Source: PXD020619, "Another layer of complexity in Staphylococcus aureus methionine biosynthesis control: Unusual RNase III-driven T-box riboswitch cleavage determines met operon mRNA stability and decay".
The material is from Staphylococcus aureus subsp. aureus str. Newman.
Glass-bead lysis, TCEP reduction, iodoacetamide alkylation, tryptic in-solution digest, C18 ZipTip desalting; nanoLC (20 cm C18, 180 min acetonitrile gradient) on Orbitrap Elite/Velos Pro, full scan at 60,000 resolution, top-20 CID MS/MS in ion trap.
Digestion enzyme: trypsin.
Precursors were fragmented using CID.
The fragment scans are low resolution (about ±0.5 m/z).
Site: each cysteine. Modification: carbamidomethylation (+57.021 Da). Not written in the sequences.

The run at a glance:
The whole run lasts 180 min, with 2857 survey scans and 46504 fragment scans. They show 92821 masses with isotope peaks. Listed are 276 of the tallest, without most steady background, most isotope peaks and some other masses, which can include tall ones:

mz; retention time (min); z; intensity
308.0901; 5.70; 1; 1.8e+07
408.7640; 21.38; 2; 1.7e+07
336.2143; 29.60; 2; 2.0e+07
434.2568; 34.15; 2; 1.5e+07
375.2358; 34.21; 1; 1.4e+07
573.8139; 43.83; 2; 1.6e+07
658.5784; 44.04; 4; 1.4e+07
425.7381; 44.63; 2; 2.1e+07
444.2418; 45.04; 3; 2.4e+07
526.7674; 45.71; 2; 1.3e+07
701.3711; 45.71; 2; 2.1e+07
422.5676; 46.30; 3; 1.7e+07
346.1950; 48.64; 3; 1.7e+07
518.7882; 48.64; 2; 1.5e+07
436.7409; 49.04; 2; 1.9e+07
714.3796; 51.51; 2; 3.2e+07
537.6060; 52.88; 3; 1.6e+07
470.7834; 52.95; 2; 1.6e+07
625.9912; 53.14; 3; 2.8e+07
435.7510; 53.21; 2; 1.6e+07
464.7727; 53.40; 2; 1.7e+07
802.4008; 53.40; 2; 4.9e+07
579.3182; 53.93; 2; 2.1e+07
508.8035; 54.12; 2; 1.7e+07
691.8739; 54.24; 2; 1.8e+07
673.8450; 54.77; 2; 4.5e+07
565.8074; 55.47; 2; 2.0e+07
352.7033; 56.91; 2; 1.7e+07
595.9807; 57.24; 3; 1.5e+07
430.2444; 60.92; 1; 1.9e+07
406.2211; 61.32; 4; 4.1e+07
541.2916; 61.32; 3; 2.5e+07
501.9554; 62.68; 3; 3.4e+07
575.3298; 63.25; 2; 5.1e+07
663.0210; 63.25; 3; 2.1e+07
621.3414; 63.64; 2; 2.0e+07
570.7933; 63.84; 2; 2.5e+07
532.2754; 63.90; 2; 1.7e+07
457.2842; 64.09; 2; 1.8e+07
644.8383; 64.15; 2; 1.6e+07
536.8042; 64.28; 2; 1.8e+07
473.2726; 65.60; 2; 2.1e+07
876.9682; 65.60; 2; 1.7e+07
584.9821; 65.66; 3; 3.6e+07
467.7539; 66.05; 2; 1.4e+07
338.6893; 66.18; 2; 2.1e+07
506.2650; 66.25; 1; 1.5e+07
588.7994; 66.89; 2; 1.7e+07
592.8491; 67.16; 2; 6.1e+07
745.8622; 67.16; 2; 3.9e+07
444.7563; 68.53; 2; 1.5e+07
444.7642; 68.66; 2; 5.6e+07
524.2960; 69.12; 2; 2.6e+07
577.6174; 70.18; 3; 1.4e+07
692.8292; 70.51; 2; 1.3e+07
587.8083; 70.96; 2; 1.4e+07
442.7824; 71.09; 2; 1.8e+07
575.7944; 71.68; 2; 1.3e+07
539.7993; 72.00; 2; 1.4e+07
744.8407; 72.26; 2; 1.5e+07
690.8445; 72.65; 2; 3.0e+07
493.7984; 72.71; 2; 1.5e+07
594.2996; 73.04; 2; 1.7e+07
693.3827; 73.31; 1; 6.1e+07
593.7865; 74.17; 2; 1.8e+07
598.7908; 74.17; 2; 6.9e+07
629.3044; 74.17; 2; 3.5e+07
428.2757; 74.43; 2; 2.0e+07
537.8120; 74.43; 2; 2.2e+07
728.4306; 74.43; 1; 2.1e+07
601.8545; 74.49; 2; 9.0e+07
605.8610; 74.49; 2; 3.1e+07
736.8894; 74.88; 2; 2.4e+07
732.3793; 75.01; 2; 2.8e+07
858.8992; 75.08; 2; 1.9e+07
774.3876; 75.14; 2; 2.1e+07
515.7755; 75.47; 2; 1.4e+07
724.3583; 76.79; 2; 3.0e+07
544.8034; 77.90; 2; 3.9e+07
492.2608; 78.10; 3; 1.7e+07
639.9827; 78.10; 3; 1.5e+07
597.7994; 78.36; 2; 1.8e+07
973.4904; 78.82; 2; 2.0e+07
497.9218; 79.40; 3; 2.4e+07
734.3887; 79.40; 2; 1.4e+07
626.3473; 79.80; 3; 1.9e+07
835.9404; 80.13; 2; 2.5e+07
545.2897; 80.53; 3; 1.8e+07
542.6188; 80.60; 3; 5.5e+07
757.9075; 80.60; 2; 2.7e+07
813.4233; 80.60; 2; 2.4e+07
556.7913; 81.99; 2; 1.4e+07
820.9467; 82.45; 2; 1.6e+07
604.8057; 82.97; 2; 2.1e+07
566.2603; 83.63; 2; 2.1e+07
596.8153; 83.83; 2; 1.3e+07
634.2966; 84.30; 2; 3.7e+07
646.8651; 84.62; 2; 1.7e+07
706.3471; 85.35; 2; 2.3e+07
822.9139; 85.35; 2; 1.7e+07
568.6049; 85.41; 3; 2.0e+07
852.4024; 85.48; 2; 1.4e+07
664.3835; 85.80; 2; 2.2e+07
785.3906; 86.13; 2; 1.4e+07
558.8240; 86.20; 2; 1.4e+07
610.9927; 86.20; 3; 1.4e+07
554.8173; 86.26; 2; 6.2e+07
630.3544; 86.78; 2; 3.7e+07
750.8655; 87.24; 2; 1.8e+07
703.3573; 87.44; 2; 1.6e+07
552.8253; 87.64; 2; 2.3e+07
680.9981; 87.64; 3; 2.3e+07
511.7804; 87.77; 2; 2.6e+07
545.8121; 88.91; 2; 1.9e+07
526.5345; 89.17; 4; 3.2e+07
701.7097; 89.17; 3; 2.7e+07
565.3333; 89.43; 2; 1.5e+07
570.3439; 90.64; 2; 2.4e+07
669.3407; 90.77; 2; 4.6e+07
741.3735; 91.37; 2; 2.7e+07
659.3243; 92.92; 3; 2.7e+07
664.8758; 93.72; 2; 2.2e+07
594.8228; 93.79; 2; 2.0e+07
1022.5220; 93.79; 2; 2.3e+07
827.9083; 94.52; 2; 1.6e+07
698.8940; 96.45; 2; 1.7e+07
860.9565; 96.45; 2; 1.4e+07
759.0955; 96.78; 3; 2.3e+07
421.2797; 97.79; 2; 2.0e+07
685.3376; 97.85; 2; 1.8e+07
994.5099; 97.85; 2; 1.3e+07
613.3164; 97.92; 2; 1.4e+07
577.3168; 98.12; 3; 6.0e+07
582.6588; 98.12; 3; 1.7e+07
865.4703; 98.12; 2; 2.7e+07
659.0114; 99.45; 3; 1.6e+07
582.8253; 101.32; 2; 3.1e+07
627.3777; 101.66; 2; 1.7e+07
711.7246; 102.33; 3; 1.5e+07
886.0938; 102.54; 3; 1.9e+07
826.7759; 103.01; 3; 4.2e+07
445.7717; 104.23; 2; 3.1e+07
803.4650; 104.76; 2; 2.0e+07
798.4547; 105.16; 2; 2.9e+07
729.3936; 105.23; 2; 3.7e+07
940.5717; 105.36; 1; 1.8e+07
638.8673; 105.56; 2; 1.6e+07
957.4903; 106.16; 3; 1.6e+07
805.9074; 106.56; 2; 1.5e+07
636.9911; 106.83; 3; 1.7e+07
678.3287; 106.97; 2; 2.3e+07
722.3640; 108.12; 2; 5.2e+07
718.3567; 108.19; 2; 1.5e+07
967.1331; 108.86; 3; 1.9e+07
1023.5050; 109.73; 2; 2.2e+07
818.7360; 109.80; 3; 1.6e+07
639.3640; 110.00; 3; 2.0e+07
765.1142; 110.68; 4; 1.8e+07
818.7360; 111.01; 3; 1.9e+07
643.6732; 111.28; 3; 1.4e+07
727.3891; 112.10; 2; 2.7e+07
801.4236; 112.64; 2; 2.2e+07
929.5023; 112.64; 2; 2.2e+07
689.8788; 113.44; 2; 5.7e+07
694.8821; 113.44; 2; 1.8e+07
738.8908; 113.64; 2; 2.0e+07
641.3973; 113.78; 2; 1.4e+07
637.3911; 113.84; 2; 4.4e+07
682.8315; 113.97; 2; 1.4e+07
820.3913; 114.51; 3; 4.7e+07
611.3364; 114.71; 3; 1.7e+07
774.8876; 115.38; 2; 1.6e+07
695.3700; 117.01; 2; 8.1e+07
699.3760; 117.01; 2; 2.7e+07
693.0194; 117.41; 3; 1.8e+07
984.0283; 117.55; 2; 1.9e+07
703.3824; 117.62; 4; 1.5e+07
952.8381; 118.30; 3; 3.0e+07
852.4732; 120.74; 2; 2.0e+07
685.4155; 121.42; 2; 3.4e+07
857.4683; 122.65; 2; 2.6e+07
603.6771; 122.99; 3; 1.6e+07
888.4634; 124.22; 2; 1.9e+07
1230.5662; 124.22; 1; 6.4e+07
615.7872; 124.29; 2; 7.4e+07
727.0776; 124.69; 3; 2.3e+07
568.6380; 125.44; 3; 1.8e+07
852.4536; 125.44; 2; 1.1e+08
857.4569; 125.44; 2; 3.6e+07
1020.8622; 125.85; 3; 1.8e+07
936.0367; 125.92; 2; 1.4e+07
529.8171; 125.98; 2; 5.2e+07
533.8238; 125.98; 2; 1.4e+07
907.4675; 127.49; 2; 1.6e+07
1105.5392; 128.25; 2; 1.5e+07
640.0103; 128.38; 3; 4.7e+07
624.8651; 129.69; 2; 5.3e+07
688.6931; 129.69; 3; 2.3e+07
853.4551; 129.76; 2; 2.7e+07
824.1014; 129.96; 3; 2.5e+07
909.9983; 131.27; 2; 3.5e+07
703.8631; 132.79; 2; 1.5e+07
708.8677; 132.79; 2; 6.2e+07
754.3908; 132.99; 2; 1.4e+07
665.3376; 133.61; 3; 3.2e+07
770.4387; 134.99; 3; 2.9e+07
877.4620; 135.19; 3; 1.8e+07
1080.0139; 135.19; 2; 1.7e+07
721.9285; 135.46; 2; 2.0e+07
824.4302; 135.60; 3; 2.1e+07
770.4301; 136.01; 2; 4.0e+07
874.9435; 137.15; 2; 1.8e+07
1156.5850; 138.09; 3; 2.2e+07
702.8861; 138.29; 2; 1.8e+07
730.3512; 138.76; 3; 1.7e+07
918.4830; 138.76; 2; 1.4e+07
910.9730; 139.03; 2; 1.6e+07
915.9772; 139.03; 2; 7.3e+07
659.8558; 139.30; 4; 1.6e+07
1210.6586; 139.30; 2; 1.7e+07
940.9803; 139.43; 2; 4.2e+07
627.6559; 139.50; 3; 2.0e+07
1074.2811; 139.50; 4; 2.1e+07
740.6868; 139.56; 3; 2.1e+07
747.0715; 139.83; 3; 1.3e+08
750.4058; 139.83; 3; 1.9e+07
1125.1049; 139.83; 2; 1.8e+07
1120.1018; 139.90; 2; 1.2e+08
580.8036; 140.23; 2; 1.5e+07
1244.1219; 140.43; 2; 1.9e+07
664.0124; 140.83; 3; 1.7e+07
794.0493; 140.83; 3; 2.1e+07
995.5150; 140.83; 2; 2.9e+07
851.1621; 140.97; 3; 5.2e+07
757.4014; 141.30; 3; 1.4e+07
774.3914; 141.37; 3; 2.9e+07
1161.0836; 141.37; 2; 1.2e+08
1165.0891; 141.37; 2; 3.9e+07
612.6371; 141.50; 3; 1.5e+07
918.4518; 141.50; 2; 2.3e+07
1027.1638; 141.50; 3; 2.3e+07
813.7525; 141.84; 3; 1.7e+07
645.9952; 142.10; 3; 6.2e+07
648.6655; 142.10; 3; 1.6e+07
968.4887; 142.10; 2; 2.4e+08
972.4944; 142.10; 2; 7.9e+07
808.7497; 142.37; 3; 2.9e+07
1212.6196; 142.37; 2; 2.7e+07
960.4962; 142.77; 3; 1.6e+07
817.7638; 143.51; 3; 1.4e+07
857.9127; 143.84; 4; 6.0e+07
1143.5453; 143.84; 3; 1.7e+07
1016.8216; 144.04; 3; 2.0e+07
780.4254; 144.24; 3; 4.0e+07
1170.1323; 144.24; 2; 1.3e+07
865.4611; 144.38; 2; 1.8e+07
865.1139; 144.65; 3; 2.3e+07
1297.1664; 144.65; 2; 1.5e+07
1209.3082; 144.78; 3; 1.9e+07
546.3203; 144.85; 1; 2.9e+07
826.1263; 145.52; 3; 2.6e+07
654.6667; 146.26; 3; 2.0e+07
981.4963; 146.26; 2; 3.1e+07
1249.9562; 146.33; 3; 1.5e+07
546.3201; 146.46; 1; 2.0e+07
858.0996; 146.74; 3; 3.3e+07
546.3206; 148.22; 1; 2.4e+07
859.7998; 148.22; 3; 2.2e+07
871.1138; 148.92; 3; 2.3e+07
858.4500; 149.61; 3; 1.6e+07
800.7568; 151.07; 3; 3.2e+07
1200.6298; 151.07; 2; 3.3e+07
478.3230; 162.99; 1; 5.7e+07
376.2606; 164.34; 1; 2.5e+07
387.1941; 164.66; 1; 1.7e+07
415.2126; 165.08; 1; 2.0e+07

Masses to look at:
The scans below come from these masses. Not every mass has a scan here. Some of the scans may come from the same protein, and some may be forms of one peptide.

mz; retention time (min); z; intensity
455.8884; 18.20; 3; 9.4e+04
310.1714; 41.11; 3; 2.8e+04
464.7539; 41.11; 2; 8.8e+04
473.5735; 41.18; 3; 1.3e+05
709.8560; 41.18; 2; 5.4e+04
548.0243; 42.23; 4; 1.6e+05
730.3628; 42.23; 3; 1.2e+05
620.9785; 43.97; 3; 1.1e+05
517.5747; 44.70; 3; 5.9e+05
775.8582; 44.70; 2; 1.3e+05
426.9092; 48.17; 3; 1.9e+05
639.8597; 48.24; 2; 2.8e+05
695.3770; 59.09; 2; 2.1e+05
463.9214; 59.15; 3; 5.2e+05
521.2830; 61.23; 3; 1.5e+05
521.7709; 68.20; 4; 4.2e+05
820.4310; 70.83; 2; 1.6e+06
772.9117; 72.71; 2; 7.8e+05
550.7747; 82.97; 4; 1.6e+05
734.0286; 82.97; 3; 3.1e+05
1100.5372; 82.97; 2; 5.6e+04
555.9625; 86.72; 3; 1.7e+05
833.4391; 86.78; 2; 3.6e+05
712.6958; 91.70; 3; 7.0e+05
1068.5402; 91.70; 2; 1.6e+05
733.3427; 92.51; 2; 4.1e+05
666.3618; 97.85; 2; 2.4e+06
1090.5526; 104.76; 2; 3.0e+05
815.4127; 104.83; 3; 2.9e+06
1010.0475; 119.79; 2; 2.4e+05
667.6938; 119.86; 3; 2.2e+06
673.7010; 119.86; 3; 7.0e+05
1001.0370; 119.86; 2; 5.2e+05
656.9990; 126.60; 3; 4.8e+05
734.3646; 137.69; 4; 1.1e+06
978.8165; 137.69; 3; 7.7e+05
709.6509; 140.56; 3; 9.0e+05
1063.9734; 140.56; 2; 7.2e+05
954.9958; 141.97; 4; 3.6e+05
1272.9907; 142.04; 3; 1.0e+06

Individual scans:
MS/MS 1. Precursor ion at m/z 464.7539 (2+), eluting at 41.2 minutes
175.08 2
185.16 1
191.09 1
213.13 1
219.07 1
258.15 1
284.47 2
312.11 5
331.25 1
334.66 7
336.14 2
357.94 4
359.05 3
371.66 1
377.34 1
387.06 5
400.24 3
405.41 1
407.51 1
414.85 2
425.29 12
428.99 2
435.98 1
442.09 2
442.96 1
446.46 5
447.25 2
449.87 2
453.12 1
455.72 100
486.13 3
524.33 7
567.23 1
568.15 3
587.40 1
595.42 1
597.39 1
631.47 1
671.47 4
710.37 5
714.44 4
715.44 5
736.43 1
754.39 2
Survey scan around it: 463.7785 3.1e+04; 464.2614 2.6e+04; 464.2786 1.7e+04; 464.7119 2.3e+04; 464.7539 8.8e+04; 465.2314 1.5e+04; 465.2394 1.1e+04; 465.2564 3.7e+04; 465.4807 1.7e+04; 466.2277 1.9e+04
Assigned peaks: y2 312.11, y3 425.29, y4 524.33, y5 671.47, y7++ 400.24, b4-H2O 387.06, b5-H2O 486.13, p-H2O++ 455.72
Candidate: EGAFVIHR (confidence 99%)
From: Acetyltransferase, GNAT family protein (NWMN_1331, A0A0H3KGF0)

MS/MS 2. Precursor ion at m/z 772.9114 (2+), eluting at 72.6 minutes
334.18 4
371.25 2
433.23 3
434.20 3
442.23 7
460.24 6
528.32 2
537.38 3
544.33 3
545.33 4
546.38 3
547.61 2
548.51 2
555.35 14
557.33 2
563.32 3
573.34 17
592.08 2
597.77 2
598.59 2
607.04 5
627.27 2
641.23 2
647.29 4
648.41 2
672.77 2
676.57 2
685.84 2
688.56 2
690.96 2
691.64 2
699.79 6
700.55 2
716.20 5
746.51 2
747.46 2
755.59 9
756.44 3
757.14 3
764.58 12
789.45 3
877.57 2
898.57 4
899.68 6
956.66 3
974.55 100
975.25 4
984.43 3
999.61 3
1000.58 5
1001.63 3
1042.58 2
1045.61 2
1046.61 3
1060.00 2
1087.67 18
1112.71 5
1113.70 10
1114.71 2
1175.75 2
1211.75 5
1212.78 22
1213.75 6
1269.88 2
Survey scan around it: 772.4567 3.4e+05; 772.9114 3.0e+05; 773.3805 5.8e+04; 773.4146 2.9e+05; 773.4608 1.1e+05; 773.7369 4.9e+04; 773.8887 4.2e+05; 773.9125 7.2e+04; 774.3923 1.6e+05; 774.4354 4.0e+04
Assigned peaks: y3 334.18, y4 433.23, y6 647.29, y7 746.51, y10 1045.61, b4 371.25, b6 557.33, b9 898.57, b10 999.61, b11 1112.71, b12 1211.75, y5-H2O 528.32, y6 isotope 648.41
Candidate: VASLEGNKVTLVGEE (confidence 90%)
From: Xanthine phosphoribosyltransferase (xpt, A6QE68)

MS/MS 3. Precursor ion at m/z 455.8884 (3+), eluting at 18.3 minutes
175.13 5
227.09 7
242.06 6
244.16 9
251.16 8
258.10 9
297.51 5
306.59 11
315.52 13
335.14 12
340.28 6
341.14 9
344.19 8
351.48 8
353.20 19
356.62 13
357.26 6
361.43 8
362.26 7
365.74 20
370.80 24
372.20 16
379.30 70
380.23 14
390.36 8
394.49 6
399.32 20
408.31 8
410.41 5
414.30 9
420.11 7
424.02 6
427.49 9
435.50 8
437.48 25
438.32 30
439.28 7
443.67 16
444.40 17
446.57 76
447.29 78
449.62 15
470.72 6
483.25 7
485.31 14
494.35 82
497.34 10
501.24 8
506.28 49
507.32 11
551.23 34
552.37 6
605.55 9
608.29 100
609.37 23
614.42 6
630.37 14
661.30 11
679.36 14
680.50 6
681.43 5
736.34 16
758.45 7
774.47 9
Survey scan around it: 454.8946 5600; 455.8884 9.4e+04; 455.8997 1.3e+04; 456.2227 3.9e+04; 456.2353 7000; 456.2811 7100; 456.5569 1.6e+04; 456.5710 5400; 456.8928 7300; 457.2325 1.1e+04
Assigned peaks: y1 175.13, y3 379.30, y5 551.23, y6 608.29, y7 679.36, y7++ 340.28, y8 736.34, b2 244.16, b3 372.20, b4 501.24, b4++ 251.16, b5 630.37, b7 758.45, b8++ 408.31, b2-NH3 227.09, b4-H2O 483.25, b7-H2O++ 370.80, b8-H2O++ 399.32, b10-H2O++ 485.31, b6++ or a3 344.19, y4 or b10++ 494.35, y3 isotope 380.23, y5 isotope 552.37, y6 isotope 609.37, y7 isotope 680.50
Candidate: SRKEEGAGGDFGR (confidence 99%)
From: Cell envelope-related transcriptional attenuator (NWMN_2211, A0A0H3KIE3)

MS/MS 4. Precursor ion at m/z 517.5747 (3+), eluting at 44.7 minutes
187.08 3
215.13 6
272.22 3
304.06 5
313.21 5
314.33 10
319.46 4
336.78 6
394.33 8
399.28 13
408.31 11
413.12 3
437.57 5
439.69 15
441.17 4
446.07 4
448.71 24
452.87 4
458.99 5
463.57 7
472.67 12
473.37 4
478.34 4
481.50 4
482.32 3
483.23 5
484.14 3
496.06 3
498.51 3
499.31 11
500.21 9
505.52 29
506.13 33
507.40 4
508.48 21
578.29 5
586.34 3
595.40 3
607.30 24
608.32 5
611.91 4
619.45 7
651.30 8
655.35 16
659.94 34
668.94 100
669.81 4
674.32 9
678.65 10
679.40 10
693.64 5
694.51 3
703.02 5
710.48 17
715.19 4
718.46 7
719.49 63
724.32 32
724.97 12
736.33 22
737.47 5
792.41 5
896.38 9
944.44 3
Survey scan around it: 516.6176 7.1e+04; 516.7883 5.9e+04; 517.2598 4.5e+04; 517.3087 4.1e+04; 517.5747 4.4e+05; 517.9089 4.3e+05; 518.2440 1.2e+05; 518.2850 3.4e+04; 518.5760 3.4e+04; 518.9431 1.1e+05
Assigned peaks: y4 506.13, y5 607.30, y6 736.33, y7 896.38, y7++ 448.71, y10++ 595.40, y11++ 668.94, y12++ 719.49, b2 215.13, b4 499.31, b6 655.35, b7++ 408.31, b8 944.44, b8++ 472.67, y7-H2O++ 439.69, y11-H2O++ 659.94, y12-H2O++ 710.48, b7-H2O++ 399.28, a2 187.08, y5 isotope 608.32, y6 isotope 737.47
Candidate: LTFHGVCETCQAK (confidence 99%)
From: Iron uptake regulatory protein (NWMN_1406, A0A0H3KGM3)

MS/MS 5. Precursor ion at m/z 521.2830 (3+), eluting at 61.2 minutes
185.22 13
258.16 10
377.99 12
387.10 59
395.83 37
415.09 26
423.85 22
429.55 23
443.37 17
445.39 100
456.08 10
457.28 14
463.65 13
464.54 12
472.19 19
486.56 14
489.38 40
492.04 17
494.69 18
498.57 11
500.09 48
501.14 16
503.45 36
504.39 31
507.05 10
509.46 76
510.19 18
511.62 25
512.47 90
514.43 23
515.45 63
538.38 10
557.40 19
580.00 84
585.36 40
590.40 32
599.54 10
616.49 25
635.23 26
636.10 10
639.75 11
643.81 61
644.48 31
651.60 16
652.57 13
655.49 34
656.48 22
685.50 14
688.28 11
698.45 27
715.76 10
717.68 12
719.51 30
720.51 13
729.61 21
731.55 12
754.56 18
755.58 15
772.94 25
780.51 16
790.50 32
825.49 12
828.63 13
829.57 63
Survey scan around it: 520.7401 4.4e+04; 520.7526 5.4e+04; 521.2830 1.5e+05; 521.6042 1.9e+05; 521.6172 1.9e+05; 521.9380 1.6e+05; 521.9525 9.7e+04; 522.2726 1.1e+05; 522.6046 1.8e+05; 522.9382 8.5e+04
Assigned peaks: y4 489.38, y5 590.40, y6 719.51, y7 790.50, y7++ 395.83, y8++ 445.39, y11++ 580.00, y12++ 643.81, y13++ 717.68, b2-H2O 258.16, b7++ or y11+++ 387.10, p-H2O+++ 515.45, y6 isotope 720.51
Candidate: QFQIGVVAETGKER (confidence 99%)
From: Aerobic glycerol-3-phosphate dehydrogenase (glpD, Q99UH2)

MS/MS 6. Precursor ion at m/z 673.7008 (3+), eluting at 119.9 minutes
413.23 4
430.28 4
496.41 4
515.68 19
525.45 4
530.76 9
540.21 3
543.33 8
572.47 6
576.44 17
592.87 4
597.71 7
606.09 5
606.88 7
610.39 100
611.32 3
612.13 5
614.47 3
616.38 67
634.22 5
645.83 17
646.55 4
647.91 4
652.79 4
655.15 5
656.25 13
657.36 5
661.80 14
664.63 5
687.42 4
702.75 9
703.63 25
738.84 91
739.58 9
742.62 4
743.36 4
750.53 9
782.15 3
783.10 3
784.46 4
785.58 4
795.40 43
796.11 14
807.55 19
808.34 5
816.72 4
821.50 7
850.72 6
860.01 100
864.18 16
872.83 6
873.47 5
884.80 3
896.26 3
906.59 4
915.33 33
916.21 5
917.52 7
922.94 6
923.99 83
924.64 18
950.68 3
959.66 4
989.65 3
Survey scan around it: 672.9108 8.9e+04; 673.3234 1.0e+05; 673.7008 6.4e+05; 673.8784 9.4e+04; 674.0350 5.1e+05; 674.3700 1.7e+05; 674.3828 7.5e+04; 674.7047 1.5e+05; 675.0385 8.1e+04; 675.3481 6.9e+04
Assigned peaks: y4 496.41, y7 807.55, y9++ 515.68, y11++ 645.83, y12++ 703.63, y13++ 738.84, y14++ 795.40, y14+++ 530.76, y15++ 860.01, y16++ 923.99, y16+++ 616.38, b4 430.28, b5 543.33
Candidate: TAQELADFLGR[+10.0083]PVDEIVK[+8.0142] (confidence 99%)
From: Proline--tRNA ligase (proS, A6QGG3)

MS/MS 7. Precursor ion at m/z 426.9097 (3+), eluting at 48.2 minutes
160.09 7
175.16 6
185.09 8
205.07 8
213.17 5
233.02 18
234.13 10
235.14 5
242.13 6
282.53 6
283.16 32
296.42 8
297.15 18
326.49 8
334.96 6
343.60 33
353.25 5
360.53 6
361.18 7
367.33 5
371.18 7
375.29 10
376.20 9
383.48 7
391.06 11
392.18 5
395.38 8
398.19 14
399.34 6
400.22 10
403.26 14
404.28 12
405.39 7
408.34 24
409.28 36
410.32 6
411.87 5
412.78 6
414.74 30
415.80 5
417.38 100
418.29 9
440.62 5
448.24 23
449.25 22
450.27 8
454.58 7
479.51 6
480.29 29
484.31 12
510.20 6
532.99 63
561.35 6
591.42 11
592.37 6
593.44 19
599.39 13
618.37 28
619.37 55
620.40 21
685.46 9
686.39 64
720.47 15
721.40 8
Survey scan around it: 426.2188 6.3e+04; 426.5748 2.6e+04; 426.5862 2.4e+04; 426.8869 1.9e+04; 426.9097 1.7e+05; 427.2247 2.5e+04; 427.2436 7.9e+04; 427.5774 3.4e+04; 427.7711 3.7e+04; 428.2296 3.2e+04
Assigned peaks: y2 242.13, y3 371.18, y4 484.31, y5 599.39, y6 686.39, y6++ 343.60, y7++ 400.22, b3 367.33, b4 480.29, b5 593.44, b5++ 297.15, b7++ 398.19, y3-H2O 353.25
Candidate: TK[+8.0142]EIISDIESK[+8.0142] (confidence 99%)
From: Uncharacterized protein (NWMN_1861, A0A0H3K9B0)

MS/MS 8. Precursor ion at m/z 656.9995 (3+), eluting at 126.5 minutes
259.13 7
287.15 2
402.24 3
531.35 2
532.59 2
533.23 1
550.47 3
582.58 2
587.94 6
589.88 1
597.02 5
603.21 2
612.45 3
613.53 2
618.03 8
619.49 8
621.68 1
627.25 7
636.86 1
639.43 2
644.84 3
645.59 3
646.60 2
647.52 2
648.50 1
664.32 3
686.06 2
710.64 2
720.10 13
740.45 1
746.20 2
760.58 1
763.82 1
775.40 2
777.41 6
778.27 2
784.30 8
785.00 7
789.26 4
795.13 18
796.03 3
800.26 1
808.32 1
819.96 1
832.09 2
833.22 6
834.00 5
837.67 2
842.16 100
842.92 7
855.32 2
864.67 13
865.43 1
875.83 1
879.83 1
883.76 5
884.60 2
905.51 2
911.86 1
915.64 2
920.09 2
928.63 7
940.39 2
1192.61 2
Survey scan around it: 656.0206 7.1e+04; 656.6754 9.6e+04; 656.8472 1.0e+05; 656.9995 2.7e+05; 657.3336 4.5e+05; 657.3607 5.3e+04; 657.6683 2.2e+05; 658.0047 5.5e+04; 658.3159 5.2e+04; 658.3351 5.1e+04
Assigned peaks: y11++ 587.94, y15++ 864.67, y16++ 928.63, y16+++ 619.49, b5 664.32, b6 795.13, b6-H2O 777.41, b6 isotope 796.03
Candidate: LQEHRMADVIEGTNIDK (confidence 70%)
From: Superantigen-like protein (QU38_04560, A0AA40MK16), if the peptide is right

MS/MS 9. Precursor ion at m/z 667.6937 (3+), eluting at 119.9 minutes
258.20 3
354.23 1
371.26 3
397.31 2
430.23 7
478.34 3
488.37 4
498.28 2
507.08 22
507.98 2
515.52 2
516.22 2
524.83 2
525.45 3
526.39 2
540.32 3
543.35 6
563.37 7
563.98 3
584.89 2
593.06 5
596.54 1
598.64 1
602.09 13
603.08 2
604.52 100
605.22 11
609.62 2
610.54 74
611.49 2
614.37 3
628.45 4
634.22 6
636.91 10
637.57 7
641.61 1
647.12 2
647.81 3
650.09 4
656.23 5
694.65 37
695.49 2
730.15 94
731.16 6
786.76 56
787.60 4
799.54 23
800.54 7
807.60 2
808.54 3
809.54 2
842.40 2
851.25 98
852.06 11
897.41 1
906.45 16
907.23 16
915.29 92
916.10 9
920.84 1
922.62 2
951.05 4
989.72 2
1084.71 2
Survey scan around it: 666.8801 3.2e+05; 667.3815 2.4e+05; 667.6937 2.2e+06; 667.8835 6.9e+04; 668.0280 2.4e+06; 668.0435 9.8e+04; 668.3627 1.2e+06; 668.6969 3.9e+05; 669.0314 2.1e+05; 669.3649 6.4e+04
Compared with scan 6, this peptide measures about 18.02 Da lighter. Shared peaks include that scan's b4 and b5. Shifted by that mass, divided by the ion's charge: scan 6's y9++ to 507.08, y11++ to 636.91, y12++ to 694.65, y13++ to 730.15, y14++ to 786.76.
Assigned peaks: y4 488.37, y7 799.54, y8++ 478.34, y9++ 507.08, y10++ 563.37, y11++ 636.91, y12++ 694.65, y13++ 730.15, y14++ 786.76, y15++ 851.25, y16++ 915.29, y16+++ 610.54, b4 430.23, b5 543.35, b6 614.37, b9 989.72, b11++ 602.09, y16-H2O++ or y16-NH3++ 906.45, y7 isotope 800.54
Candidate: TAQELADFLGRPVDEIVK (confidence 99%)
From: Proline--tRNA ligase (proS, A6QGG3)

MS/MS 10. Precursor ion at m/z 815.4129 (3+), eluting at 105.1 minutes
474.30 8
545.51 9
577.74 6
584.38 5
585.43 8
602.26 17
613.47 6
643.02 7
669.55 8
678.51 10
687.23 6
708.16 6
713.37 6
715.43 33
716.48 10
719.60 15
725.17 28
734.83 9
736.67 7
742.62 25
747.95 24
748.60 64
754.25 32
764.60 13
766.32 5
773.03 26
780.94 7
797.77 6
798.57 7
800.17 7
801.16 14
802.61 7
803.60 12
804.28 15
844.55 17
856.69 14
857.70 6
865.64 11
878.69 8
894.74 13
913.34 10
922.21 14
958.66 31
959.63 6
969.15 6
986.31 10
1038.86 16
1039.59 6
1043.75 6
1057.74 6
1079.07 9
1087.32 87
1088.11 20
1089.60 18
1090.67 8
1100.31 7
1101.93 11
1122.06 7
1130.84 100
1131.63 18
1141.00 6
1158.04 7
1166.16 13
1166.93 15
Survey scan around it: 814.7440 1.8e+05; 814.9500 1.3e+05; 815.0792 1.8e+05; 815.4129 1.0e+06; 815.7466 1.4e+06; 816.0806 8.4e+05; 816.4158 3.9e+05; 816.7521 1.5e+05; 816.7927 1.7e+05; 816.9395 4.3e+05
Assigned peaks: y4 474.30, y5 602.26, y6 715.43, y8 958.66, y9 1089.60, y9++ 545.51, y18++ 1038.86, y19++ 1087.32, y20++ 1130.84, y20+++ 754.25, y21++ 1166.16, b13++ 678.51, b15++ 801.16, b16++ 865.64, b17++ 922.21, b20++ 1100.31, y5-H2O 584.38, y5-NH3 585.43, b16-H2O++ 856.69, y7 or y14++ 844.55, b18++ or y17-H2O++ 986.31, y6 isotope 716.48, y8 isotope 959.63, y9 isotope 1090.67
Candidate: IASPSSITHFNSLMNEIQNNVK (confidence 99%)
From: Cell envelope-related transcriptional attenuator (NWMN_2211, A0A0H3KIE3)

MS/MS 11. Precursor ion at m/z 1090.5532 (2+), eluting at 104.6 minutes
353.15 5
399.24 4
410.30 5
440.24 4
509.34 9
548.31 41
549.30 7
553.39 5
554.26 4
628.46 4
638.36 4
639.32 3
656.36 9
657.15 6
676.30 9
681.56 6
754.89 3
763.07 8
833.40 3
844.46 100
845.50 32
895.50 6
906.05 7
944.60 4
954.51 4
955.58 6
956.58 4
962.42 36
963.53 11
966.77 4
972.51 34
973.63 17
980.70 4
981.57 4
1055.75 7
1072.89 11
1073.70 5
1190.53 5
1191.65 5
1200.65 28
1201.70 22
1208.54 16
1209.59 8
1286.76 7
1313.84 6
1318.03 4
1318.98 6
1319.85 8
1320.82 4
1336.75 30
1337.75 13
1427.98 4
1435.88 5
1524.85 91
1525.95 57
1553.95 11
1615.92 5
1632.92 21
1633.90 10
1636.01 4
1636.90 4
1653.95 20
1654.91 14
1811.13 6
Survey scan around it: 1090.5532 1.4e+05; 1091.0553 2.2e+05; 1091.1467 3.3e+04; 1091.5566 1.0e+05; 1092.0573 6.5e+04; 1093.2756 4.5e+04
Assigned peaks: y4 548.31, y5 676.30, y7 844.46, y8 972.51, y10 1200.65, y11 1313.84, y13 1524.85, y13++ 763.07, y14 1653.95, b6 656.36, b11 1208.54, b12 1336.75, b15 1632.92, y8-H2O 954.51, y8-NH3 955.58, b3-H2O 353.15, b4-H2O 410.30, b5-H2O 509.34, b6-H2O 638.36, b11-H2O 1190.53, b15-NH3 1615.92, a6 628.46, y17++ or b9-H2O 962.42, y4 isotope 549.30, y7 isotope 845.50, y8-NH3 isotope 956.58, y8 isotope 973.63, y10 isotope 1201.70, b11 isotope 1209.59, b12 isotope 1337.75, y13 isotope 1525.95, b15 isotope 1633.90, y14 isotope 1654.91
Candidate: EQLGVEPNIDIQPAQPFER (confidence 99%)
From: NAD dependent epimerase/dehydratase family protein (NWMN_2341, A0A0H3KIN8)

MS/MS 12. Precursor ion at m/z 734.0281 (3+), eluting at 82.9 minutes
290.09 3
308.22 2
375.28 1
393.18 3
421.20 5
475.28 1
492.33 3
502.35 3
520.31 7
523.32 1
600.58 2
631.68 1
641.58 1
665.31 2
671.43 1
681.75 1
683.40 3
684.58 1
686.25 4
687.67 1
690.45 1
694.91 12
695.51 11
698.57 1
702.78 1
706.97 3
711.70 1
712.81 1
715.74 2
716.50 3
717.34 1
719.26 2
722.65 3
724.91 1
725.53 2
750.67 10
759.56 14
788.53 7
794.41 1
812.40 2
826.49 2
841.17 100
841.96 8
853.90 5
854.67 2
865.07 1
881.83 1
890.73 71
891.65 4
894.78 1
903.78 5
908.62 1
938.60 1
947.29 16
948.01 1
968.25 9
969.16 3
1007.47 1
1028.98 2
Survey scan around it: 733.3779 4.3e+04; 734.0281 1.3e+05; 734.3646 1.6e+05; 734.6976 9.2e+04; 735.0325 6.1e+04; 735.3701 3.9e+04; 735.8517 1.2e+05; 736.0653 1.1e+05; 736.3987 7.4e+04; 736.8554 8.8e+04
Assigned peaks: y11++ 694.91, y12++ 759.56, y13++ 841.17, y14++ 890.73, y15++ 947.29, b4 421.20, b5 520.31, b6 683.40, b7 812.40, b12++ 695.51, b3-H2O 290.09, b5-H2O 502.35, a5 492.33, y12-H2O++ or b13-H2O++ 750.67, b6 isotope 684.58
Candidate: GSYIVYEPFVHPETDKYR (confidence 99%)
From: Propeptide, PepSY amd peptidase M4 (NWMN_1639, A0A0H3K8T7)

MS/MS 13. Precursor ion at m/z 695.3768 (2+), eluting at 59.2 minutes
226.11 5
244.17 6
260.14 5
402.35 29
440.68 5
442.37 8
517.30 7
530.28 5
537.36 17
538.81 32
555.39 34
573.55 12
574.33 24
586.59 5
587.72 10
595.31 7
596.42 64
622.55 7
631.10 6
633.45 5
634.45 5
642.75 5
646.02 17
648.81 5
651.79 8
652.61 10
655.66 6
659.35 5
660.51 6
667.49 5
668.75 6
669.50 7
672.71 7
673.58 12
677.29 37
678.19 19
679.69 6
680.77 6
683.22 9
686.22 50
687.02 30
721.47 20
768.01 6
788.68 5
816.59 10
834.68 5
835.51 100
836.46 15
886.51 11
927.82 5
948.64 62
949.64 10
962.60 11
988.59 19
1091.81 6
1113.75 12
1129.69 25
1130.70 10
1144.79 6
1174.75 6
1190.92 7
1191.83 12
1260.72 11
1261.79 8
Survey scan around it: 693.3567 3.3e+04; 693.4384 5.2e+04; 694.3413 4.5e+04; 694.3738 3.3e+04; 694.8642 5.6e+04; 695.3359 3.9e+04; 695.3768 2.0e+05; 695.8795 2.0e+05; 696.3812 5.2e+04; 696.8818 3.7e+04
Assigned peaks: y4 402.35, y5 517.30, y6 574.33, y7 721.47, y8 835.51, y9 948.64, y10++ 538.81, y11 1191.83, y11++ 596.42, y12++ 646.02, b4 442.37, b5 555.39, b6 669.50, b7 816.59, b9 988.59, b11 1144.79, y11-NH3 1174.75, b5-H2O 537.36, p-H2O++ 686.22, y8 isotope 836.46, y9 isotope 949.64
Candidate: VVDKINFGDGVAR (confidence 99%)
From: Iron uptake regulatory protein (NWMN_1406, A0A0H3KGM3)

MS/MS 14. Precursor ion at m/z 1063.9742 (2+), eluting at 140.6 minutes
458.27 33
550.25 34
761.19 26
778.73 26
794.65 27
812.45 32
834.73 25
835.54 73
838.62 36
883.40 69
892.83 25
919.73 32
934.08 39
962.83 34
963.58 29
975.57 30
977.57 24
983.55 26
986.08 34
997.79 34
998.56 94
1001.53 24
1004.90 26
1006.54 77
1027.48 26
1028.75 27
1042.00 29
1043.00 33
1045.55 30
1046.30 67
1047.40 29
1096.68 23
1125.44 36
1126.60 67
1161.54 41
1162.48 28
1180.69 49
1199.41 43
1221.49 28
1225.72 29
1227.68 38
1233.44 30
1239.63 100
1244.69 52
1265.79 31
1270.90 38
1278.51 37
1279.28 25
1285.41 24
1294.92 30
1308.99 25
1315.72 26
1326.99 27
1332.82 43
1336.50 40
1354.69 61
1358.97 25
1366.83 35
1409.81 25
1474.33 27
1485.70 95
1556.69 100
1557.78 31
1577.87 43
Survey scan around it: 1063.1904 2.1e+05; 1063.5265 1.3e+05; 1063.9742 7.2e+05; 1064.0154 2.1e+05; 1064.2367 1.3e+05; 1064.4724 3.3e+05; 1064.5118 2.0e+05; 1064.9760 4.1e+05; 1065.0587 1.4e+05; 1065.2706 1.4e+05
Assigned peaks: y4 550.25, y6 812.45, y7 883.40, y8 998.56, y9 1126.60, y10 1239.63, y11 1354.69, y12 1485.70, y13 1556.69, y14++ 835.54, y15++ 892.83, y17++ 1006.54, b4 458.27, b9 1001.53, b11 1244.69, b12 1315.72, b14 1577.87, b9-H2O 983.55, y13 isotope 1557.78
Candidate: DINDIAMDLKDAFDENCK (confidence 99%)
From: Bacilliredoxin SAV1428 (SAV1428, Q99U60)

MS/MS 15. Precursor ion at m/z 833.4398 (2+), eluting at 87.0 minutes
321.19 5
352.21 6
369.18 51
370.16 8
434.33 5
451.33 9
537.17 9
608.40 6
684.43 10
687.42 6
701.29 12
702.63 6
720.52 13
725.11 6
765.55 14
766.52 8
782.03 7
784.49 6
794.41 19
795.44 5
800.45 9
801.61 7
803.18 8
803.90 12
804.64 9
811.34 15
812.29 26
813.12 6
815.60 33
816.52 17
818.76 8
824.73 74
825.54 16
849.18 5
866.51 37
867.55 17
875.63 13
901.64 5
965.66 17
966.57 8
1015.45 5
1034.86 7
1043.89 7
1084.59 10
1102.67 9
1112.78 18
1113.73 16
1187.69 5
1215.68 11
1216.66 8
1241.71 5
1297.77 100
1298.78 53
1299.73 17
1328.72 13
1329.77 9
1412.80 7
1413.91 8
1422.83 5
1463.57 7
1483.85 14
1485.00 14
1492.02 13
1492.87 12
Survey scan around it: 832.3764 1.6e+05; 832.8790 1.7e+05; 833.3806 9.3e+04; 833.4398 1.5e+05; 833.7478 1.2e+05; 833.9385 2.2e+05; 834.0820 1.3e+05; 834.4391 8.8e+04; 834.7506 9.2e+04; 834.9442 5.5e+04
Assigned peaks: y3 451.33, y7 765.55, y8 866.51, y9 965.66, y10 1112.78, y12 1297.77, y13 1412.80, y14 1483.85, b3 369.18, b6 701.29, b7 800.45, b8 901.64, b10 1015.45, b11 1102.67, b12 1215.68, b12++ 608.40, b13 1328.72, b14 1492.02, y2-NH3 321.19, y3-NH3 434.33, b3-NH3 352.21, b5-NH3 537.17, b6-NH3 684.43, b11-H2O 1084.59, a12 1187.69, p-H2O++ 824.73, b3 isotope 370.16, y7 isotope 766.52, y8 isotope 867.55, y9 isotope 966.57, y10 isotope 1113.73, b12 isotope 1216.66, y12 isotope 1298.78, b13 isotope 1329.77, y14 isotope 1485.00, b14 isotope 1492.87
Candidate: [+26.0157]-RADGQFVTGGSILYR (confidence 85%)
From: Large ribosomal subunit protein bL27 (rpmA, A6QHI7)

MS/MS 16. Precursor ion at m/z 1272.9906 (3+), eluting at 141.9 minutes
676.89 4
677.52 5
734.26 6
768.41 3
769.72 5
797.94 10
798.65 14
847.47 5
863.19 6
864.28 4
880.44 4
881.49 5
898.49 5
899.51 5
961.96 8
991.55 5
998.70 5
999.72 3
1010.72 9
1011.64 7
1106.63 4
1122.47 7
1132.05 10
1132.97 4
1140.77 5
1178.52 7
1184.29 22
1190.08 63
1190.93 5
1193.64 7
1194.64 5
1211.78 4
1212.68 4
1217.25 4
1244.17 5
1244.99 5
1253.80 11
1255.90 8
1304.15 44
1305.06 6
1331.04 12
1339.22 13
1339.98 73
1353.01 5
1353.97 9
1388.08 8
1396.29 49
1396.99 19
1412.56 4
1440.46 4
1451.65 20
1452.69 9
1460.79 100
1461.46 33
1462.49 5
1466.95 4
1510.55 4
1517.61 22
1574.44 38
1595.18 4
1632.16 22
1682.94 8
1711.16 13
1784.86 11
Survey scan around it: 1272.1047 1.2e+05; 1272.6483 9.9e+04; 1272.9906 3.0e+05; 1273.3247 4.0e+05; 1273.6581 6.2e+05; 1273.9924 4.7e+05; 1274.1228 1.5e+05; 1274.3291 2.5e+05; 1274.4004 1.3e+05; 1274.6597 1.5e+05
Assigned peaks: y9 998.70, y12 1255.90, y13++ 676.89, y14 1466.95, y16++ 797.94, y17++ 847.47, y20++ 1010.72, y25++ 1304.15, y26++ 1339.22, y34+++ 1190.08, b8 898.49, b26++ 1353.97, b8-H2O 880.44, b11-H2O 1193.64, y28-H2O++ or y28-NH3++ 1451.65, y9 isotope 999.72, b11-H2O isotope 1194.64
Candidate: SYFGTDNIELATQDEIVNLVGANPGSLGPVIDKEIK (confidence 90%)
From: Proline--tRNA ligase (proS, A6QGG3)

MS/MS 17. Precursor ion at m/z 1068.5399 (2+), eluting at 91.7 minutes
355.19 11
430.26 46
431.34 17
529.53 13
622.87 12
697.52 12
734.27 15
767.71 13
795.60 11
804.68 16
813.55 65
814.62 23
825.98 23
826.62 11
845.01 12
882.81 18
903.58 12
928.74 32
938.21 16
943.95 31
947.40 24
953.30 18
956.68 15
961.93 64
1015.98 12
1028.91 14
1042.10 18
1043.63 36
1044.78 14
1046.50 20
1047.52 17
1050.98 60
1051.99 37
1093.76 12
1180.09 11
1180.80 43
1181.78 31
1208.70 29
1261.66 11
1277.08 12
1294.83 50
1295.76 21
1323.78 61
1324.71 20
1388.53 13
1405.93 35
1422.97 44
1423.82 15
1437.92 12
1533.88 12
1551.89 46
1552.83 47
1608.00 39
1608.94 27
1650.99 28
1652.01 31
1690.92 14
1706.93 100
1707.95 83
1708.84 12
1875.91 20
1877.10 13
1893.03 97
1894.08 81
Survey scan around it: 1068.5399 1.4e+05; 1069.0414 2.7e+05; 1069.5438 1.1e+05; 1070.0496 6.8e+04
Assigned peaks: y3 430.26, y4 529.53, y7 813.55, y8 928.74, y9 1043.63, y10 1180.80, y11 1294.83, y12 1422.97, y13 1551.89, y14 1650.99, y14++ 825.98, y15++ 882.81, y17++ 961.93, b9 956.68, b10 1093.76, b11 1208.70, b12 1323.78, b13 1437.92, b15 1608.00, b15++ 804.68, b16 1706.93, b17 1893.03, b17++ 947.40, y7-H2O 795.60, y13-H2O 1533.88, y13-H2O++ 767.71, b4-H2O 355.19, b17-NH3 1875.91, y3 isotope 431.34, y9 isotope 1044.78, y10 isotope 1181.78, y11 isotope 1295.76, b12 isotope 1324.71, y12 isotope 1423.82, y13 isotope 1552.83, b15 isotope 1608.94, y14 isotope 1652.01, b16 isotope 1707.95, b17-NH3 isotope 1877.10, b17 isotope 1894.08
Candidate: TLSAIVEQNHDDNGIVWPK (confidence 99%)
From: Proline--tRNA ligase (proS, A6QGG3)

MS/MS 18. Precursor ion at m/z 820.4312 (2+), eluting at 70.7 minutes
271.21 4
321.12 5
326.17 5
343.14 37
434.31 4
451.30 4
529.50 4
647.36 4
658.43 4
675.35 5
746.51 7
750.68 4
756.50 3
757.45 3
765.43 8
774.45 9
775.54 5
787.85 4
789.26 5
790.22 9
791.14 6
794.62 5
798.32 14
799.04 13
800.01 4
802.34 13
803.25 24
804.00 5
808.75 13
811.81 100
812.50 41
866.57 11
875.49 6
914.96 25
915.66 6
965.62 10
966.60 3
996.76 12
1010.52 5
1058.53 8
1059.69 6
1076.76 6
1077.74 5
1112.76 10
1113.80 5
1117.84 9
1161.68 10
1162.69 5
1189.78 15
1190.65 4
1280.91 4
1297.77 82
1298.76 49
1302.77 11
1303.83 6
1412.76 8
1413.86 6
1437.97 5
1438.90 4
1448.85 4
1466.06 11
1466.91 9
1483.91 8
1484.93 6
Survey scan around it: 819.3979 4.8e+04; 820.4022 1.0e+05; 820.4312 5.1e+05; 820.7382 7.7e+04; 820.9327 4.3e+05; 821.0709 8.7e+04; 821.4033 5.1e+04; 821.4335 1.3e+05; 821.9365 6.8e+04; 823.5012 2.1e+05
Relative to scan 15, the neutral mass is about 26.02 Da lighter. The peaks in common include scan 15's y3, y7, y8, y9, y10, y12, y13 and y14. Shifted by that mass: that scan's b3 to 343.14, b6 to 675.35, b7 to 774.45, b8 to 875.49, b12 to 1189.78.
Assigned peaks: y3 451.30, y7 765.43, y8 866.57, y9 965.62, y10 1112.76, y12 1297.77, y13 1412.76, y14 1483.91, b3 343.14, b6 675.35, b7 774.45, b8 875.49, b12 1189.78, b13 1302.77, y3-NH3 434.31, b3-NH3 326.17, b6-NH3 658.43, b7-H2O 756.50, b9-NH3 915.66, b11-H2O 1058.53, b14-NH3 1448.85, a6 647.36, a7 746.51, a12 1161.68, p-H2O++ 811.81, b7 isotope 775.54, y9 isotope 966.60, y10 isotope 1113.80, b12 isotope 1190.65, y12 isotope 1298.76, b13 isotope 1303.83, y13 isotope 1413.86, y14 isotope 1484.93
Candidate: RADGQFVTGGSILYR (confidence 99%)
From: Large ribosomal subunit protein bL27 (rpmA, A6QHI7)

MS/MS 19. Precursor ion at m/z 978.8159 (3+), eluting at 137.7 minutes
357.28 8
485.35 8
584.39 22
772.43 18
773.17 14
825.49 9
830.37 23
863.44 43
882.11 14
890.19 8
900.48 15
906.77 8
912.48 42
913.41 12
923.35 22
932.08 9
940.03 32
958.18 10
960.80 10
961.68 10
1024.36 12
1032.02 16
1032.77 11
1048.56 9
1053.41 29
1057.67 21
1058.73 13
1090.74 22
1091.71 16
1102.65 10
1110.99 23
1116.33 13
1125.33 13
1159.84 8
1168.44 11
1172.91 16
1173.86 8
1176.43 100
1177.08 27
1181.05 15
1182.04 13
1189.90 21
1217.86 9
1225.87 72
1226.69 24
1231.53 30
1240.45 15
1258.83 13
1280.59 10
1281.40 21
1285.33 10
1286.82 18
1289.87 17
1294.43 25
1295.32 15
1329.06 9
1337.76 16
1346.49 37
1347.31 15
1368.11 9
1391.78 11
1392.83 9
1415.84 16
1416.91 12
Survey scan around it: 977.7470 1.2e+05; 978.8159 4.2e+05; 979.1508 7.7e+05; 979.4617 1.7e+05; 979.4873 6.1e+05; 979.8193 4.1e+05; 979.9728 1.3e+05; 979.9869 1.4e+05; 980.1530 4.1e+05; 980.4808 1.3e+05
Assigned peaks: y3 357.28, y9 1057.67, y11 1286.82, y12 1415.84, y13++ 772.43, y16++ 923.35, y18++ 1053.41, y19++ 1110.99, y20++ 1176.43, y21++ 1225.87, y22++ 1294.43, y22+++ 863.44, y23++ 1368.11, y23+++ 912.48, b4 485.35, b5 584.39, b9 1090.74, b12 1391.78, b15++ 882.11, b18++ 1032.02, b19++ 1125.33, b20++ 1189.90, b21++ 1240.45, b22++ 1289.87, b23++ 1346.49, y23-NH3+++ 906.77, b11-H2O 1258.83, b19-H2O++ 1116.33, b7 or y14++ 830.37, y9 isotope 1058.73, b9 isotope 1091.71, b12 isotope 1392.83, y12 isotope 1416.91
Candidate: SIFHVMDFISVDKENDANWETVLPK (confidence 99%)
From: Uncharacterized protein (NWMN_1341, A0A0H3KCR3)

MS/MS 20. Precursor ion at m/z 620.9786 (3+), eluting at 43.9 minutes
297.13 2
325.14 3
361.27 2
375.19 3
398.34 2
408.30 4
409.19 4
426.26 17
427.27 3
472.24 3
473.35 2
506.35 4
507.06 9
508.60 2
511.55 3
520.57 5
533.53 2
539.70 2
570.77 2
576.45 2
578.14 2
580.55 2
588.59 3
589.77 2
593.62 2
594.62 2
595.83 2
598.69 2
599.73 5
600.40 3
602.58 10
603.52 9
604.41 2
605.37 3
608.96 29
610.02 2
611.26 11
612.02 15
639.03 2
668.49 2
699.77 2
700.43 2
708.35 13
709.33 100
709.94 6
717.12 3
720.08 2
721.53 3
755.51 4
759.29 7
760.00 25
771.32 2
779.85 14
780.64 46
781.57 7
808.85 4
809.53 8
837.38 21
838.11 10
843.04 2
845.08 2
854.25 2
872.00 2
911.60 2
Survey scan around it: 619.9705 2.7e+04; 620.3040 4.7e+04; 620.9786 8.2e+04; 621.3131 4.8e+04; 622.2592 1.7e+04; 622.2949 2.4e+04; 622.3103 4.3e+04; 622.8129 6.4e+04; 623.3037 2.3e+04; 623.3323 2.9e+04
Assigned peaks: no ion series assigned
Candidate: unassigned

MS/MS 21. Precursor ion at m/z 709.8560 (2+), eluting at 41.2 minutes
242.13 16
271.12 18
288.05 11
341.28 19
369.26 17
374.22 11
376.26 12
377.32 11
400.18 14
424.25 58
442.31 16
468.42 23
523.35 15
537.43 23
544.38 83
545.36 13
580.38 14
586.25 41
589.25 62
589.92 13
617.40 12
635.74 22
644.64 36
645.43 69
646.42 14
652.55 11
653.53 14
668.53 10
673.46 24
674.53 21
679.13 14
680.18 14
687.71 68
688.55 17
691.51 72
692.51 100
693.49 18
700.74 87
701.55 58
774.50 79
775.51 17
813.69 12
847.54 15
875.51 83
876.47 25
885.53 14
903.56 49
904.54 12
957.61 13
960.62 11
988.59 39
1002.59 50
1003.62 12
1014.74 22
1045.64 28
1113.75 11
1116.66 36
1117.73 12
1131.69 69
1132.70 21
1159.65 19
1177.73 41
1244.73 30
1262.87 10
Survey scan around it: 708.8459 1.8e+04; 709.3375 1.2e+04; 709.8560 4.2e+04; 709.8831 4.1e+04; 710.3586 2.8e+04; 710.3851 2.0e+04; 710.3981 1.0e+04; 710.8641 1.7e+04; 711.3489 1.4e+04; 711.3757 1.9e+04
Assigned peaks: y4 544.38, y5 673.46, y6 774.50, y7 903.56, y8 1002.59, y9 1131.69, y10++ 644.64, b5 645.43, b7 875.51, b8 988.59, b9 1116.66, b10 1244.73, y7-H2O 885.53, b2-NH3 271.12, b3-NH3 400.18, a5 617.40, a7 847.54, a8 960.62, p-H2O++ 700.74, y4 isotope 545.36, b5 isotope 646.42, y6 isotope 775.51, b7 isotope 876.47, y7 isotope 904.54, y8 isotope 1003.62, b9 isotope 1117.73, y9 isotope 1132.70
Candidate: MREVETELQQR (confidence 99%)
From: D-isomer specific 2-hydroxyacid dehydrogenase family protein (NWMN_1754, A0A0H3KDL7)

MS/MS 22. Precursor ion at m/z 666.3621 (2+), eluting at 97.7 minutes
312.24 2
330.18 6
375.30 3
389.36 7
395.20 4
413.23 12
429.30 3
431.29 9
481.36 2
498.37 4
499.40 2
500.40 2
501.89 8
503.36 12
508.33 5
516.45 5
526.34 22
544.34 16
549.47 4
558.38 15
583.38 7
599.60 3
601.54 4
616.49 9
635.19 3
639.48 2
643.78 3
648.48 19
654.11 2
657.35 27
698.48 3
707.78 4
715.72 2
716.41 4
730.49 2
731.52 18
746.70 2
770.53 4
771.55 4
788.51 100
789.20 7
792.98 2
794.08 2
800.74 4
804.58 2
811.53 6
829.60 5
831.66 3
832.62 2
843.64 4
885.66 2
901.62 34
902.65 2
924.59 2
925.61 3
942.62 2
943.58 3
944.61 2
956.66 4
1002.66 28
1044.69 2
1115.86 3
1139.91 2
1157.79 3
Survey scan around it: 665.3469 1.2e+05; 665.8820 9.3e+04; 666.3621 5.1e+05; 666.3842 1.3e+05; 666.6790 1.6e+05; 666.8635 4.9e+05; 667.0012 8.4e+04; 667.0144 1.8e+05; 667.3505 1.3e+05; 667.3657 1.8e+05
Assigned peaks: y3 389.36, y4 503.36, y5 616.49, y6 731.52, y7 788.51, y8 901.62, y9 1002.66, y9++ 501.89, y10 1115.86, y10++ 558.38, b3 330.18, b4 431.29, b5 544.34, b6 601.54, b7 716.41, b8 829.60, b9 943.58, b10 1044.69, b11 1157.79, y7-H2O 770.53, b3-H2O 312.24, b4-H2O 413.23, b5-H2O 526.34, b6-H2O 583.38, b7-H2O 698.48, b8-H2O 811.53, b9-H2O 925.61, a5 516.45, p-H2O++ 657.35, y8 isotope 902.65, b9 isotope 944.61
Candidate: TDLTLGDLNTIR (confidence 99%)
From: Cell envelope-related transcriptional attenuator (NWMN_2211, A0A0H3KIE3)

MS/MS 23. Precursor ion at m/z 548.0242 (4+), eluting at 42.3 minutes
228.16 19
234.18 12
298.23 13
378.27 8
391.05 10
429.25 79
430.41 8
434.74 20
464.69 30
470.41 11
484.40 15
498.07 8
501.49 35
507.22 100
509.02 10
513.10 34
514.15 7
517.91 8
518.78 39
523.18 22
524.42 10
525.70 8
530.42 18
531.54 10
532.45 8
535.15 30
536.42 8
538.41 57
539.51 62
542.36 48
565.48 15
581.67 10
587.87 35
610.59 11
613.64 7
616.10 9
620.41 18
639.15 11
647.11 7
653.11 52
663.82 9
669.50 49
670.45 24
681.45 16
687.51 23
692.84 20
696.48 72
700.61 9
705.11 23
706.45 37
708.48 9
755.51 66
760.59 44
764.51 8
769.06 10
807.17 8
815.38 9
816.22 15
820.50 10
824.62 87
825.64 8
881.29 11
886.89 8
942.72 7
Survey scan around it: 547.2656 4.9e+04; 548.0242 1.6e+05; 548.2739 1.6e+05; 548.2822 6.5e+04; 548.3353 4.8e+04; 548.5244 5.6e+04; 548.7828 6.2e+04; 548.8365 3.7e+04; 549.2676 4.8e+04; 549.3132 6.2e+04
Assigned peaks: y2 298.23, y3 429.25, y4 542.36, y19+++ 692.84, b5 565.48, b12++ 610.59, b13++ 639.15, b14++ 696.48, b14+++ 464.69, b15++ 760.59, b16++ 824.62, b14-H2O++ 687.51, b17+++ or y16+++ 587.87, b17++ or y16++ 881.29, y3 isotope 430.41
Candidate: ISNIHTSGHGSQGDQQLMLR[+10.0083] (confidence 99%)
From: Ribonuclease J 1 (rnj1, Q99V09)

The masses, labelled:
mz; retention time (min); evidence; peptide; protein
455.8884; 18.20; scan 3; SRKEEGAGGDFGR; Cell envelope-related transcriptional attenuator (A0A0H3KIE3)
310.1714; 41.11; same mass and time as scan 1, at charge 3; EGAFVIHR; Acetyltransferase, GNAT family protein (A0A0H3KGF0)
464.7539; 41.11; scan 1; EGAFVIHR; Acetyltransferase, GNAT family protein (A0A0H3KGF0)
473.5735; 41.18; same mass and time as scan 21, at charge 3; MREVETELQQR; D-isomer specific 2-hydroxyacid dehydrogenase family protein (A0A0H3KDL7)
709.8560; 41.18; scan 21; MREVETELQQR; D-isomer specific 2-hydroxyacid dehydrogenase family protein (A0A0H3KDL7)
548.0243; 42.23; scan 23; ISNIHTSGHGSQGDQQLMLR[+10.0083]; rnj1
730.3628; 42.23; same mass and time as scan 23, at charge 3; ISNIHTSGHGSQGDQQLMLR[+10.0083]; rnj1
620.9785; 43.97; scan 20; unknown; -
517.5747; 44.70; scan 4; LTFHGVCETCQAK; Iron uptake regulatory protein (A0A0H3KGM3)
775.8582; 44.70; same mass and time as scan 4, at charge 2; LTFHGVCETCQAK; Iron uptake regulatory protein (A0A0H3KGM3)
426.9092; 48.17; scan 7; TK[+8.0142]EIISDIESK[+8.0142]; Uncharacterized protein (A0A0H3K9B0)
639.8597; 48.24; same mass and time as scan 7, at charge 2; TK[+8.0142]EIISDIESK[+8.0142]; Uncharacterized protein (A0A0H3K9B0)
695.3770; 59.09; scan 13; VVDKINFGDGVAR; Iron uptake regulatory protein (A0A0H3KGM3)
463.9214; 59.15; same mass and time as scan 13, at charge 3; VVDKINFGDGVAR; Iron uptake regulatory protein (A0A0H3KGM3)
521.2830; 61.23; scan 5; QFQIGVVAETGKER; glpD
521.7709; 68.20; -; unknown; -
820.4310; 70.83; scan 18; RADGQFVTGGSILYR; rpmA
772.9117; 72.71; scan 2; VASLEGNKVTLVGEE; xpt
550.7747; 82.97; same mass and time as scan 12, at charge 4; GSYIVYEPFVHPETDKYR; Propeptide, PepSY amd peptidase M4 (A0A0H3K8T7)
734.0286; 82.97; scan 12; GSYIVYEPFVHPETDKYR; Propeptide, PepSY amd peptidase M4 (A0A0H3K8T7)
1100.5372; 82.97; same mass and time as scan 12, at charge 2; GSYIVYEPFVHPETDKYR; Propeptide, PepSY amd peptidase M4 (A0A0H3K8T7)
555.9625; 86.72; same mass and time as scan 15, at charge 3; [+26.0157]-RADGQFVTGGSILYR; rpmA
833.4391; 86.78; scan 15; [+26.0157]-RADGQFVTGGSILYR; rpmA
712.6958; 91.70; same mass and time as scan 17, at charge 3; TLSAIVEQNHDDNGIVWPK; proS
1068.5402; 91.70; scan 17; TLSAIVEQNHDDNGIVWPK; proS
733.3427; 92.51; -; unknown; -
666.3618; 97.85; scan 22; TDLTLGDLNTIR; Cell envelope-related transcriptional attenuator (A0A0H3KIE3)
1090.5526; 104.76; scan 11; EQLGVEPNIDIQPAQPFER; NAD dependent epimerase/dehydratase family protein (A0A0H3KIN8)
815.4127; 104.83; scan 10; IASPSSITHFNSLMNEIQNNVK; Cell envelope-related transcriptional attenuator (A0A0H3KIE3)
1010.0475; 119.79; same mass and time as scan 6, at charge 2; TAQELADFLGR[+10.0083]PVDEIVK[+8.0142]; proS
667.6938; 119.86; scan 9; TAQELADFLGRPVDEIVK; proS
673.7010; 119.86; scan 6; TAQELADFLGR[+10.0083]PVDEIVK[+8.0142]; proS
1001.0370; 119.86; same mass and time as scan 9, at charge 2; TAQELADFLGRPVDEIVK; proS
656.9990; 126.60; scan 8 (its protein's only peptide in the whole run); LQEHRMADVIEGTNIDK (uncertain); Superantigen-like protein (A0AA40MK16), if the peptide is right (rests on one peptide)
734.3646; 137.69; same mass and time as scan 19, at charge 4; SIFHVMDFISVDKENDANWETVLPK; Uncharacterized protein (A0A0H3KCR3)
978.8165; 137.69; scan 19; SIFHVMDFISVDKENDANWETVLPK; Uncharacterized protein (A0A0H3KCR3)
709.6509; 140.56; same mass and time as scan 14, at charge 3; DINDIAMDLKDAFDENCK; SAV1428
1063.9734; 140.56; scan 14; DINDIAMDLKDAFDENCK; SAV1428
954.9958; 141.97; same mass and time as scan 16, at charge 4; SYFGTDNIELATQDEIVNLVGANPGSLGPVIDKEIK; proS
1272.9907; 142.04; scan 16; SYFGTDNIELATQDEIVNLVGANPGSLGPVIDKEIK; proS

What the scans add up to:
- Scans 3, 10 and 22: 3 peptides of Cell envelope-related transcriptional attenuator (NWMN_2211, A0A0H3KIE3). These scans cover residues 207-219 and 234-267 of its 315 residues.
- Scans 4 and 13: 2 peptides of Iron uptake regulatory protein (NWMN_1406, A0A0H3KGM3). These scans cover residues 71-83 and 134-146 of its 149 residues.
- Scans 6, 9, 16 and 17: 3 peptides of Proline--tRNA ligase (proS, A6QGG3). These scans cover residues 262-279, 307-342 and 447-465 of its 567 residues.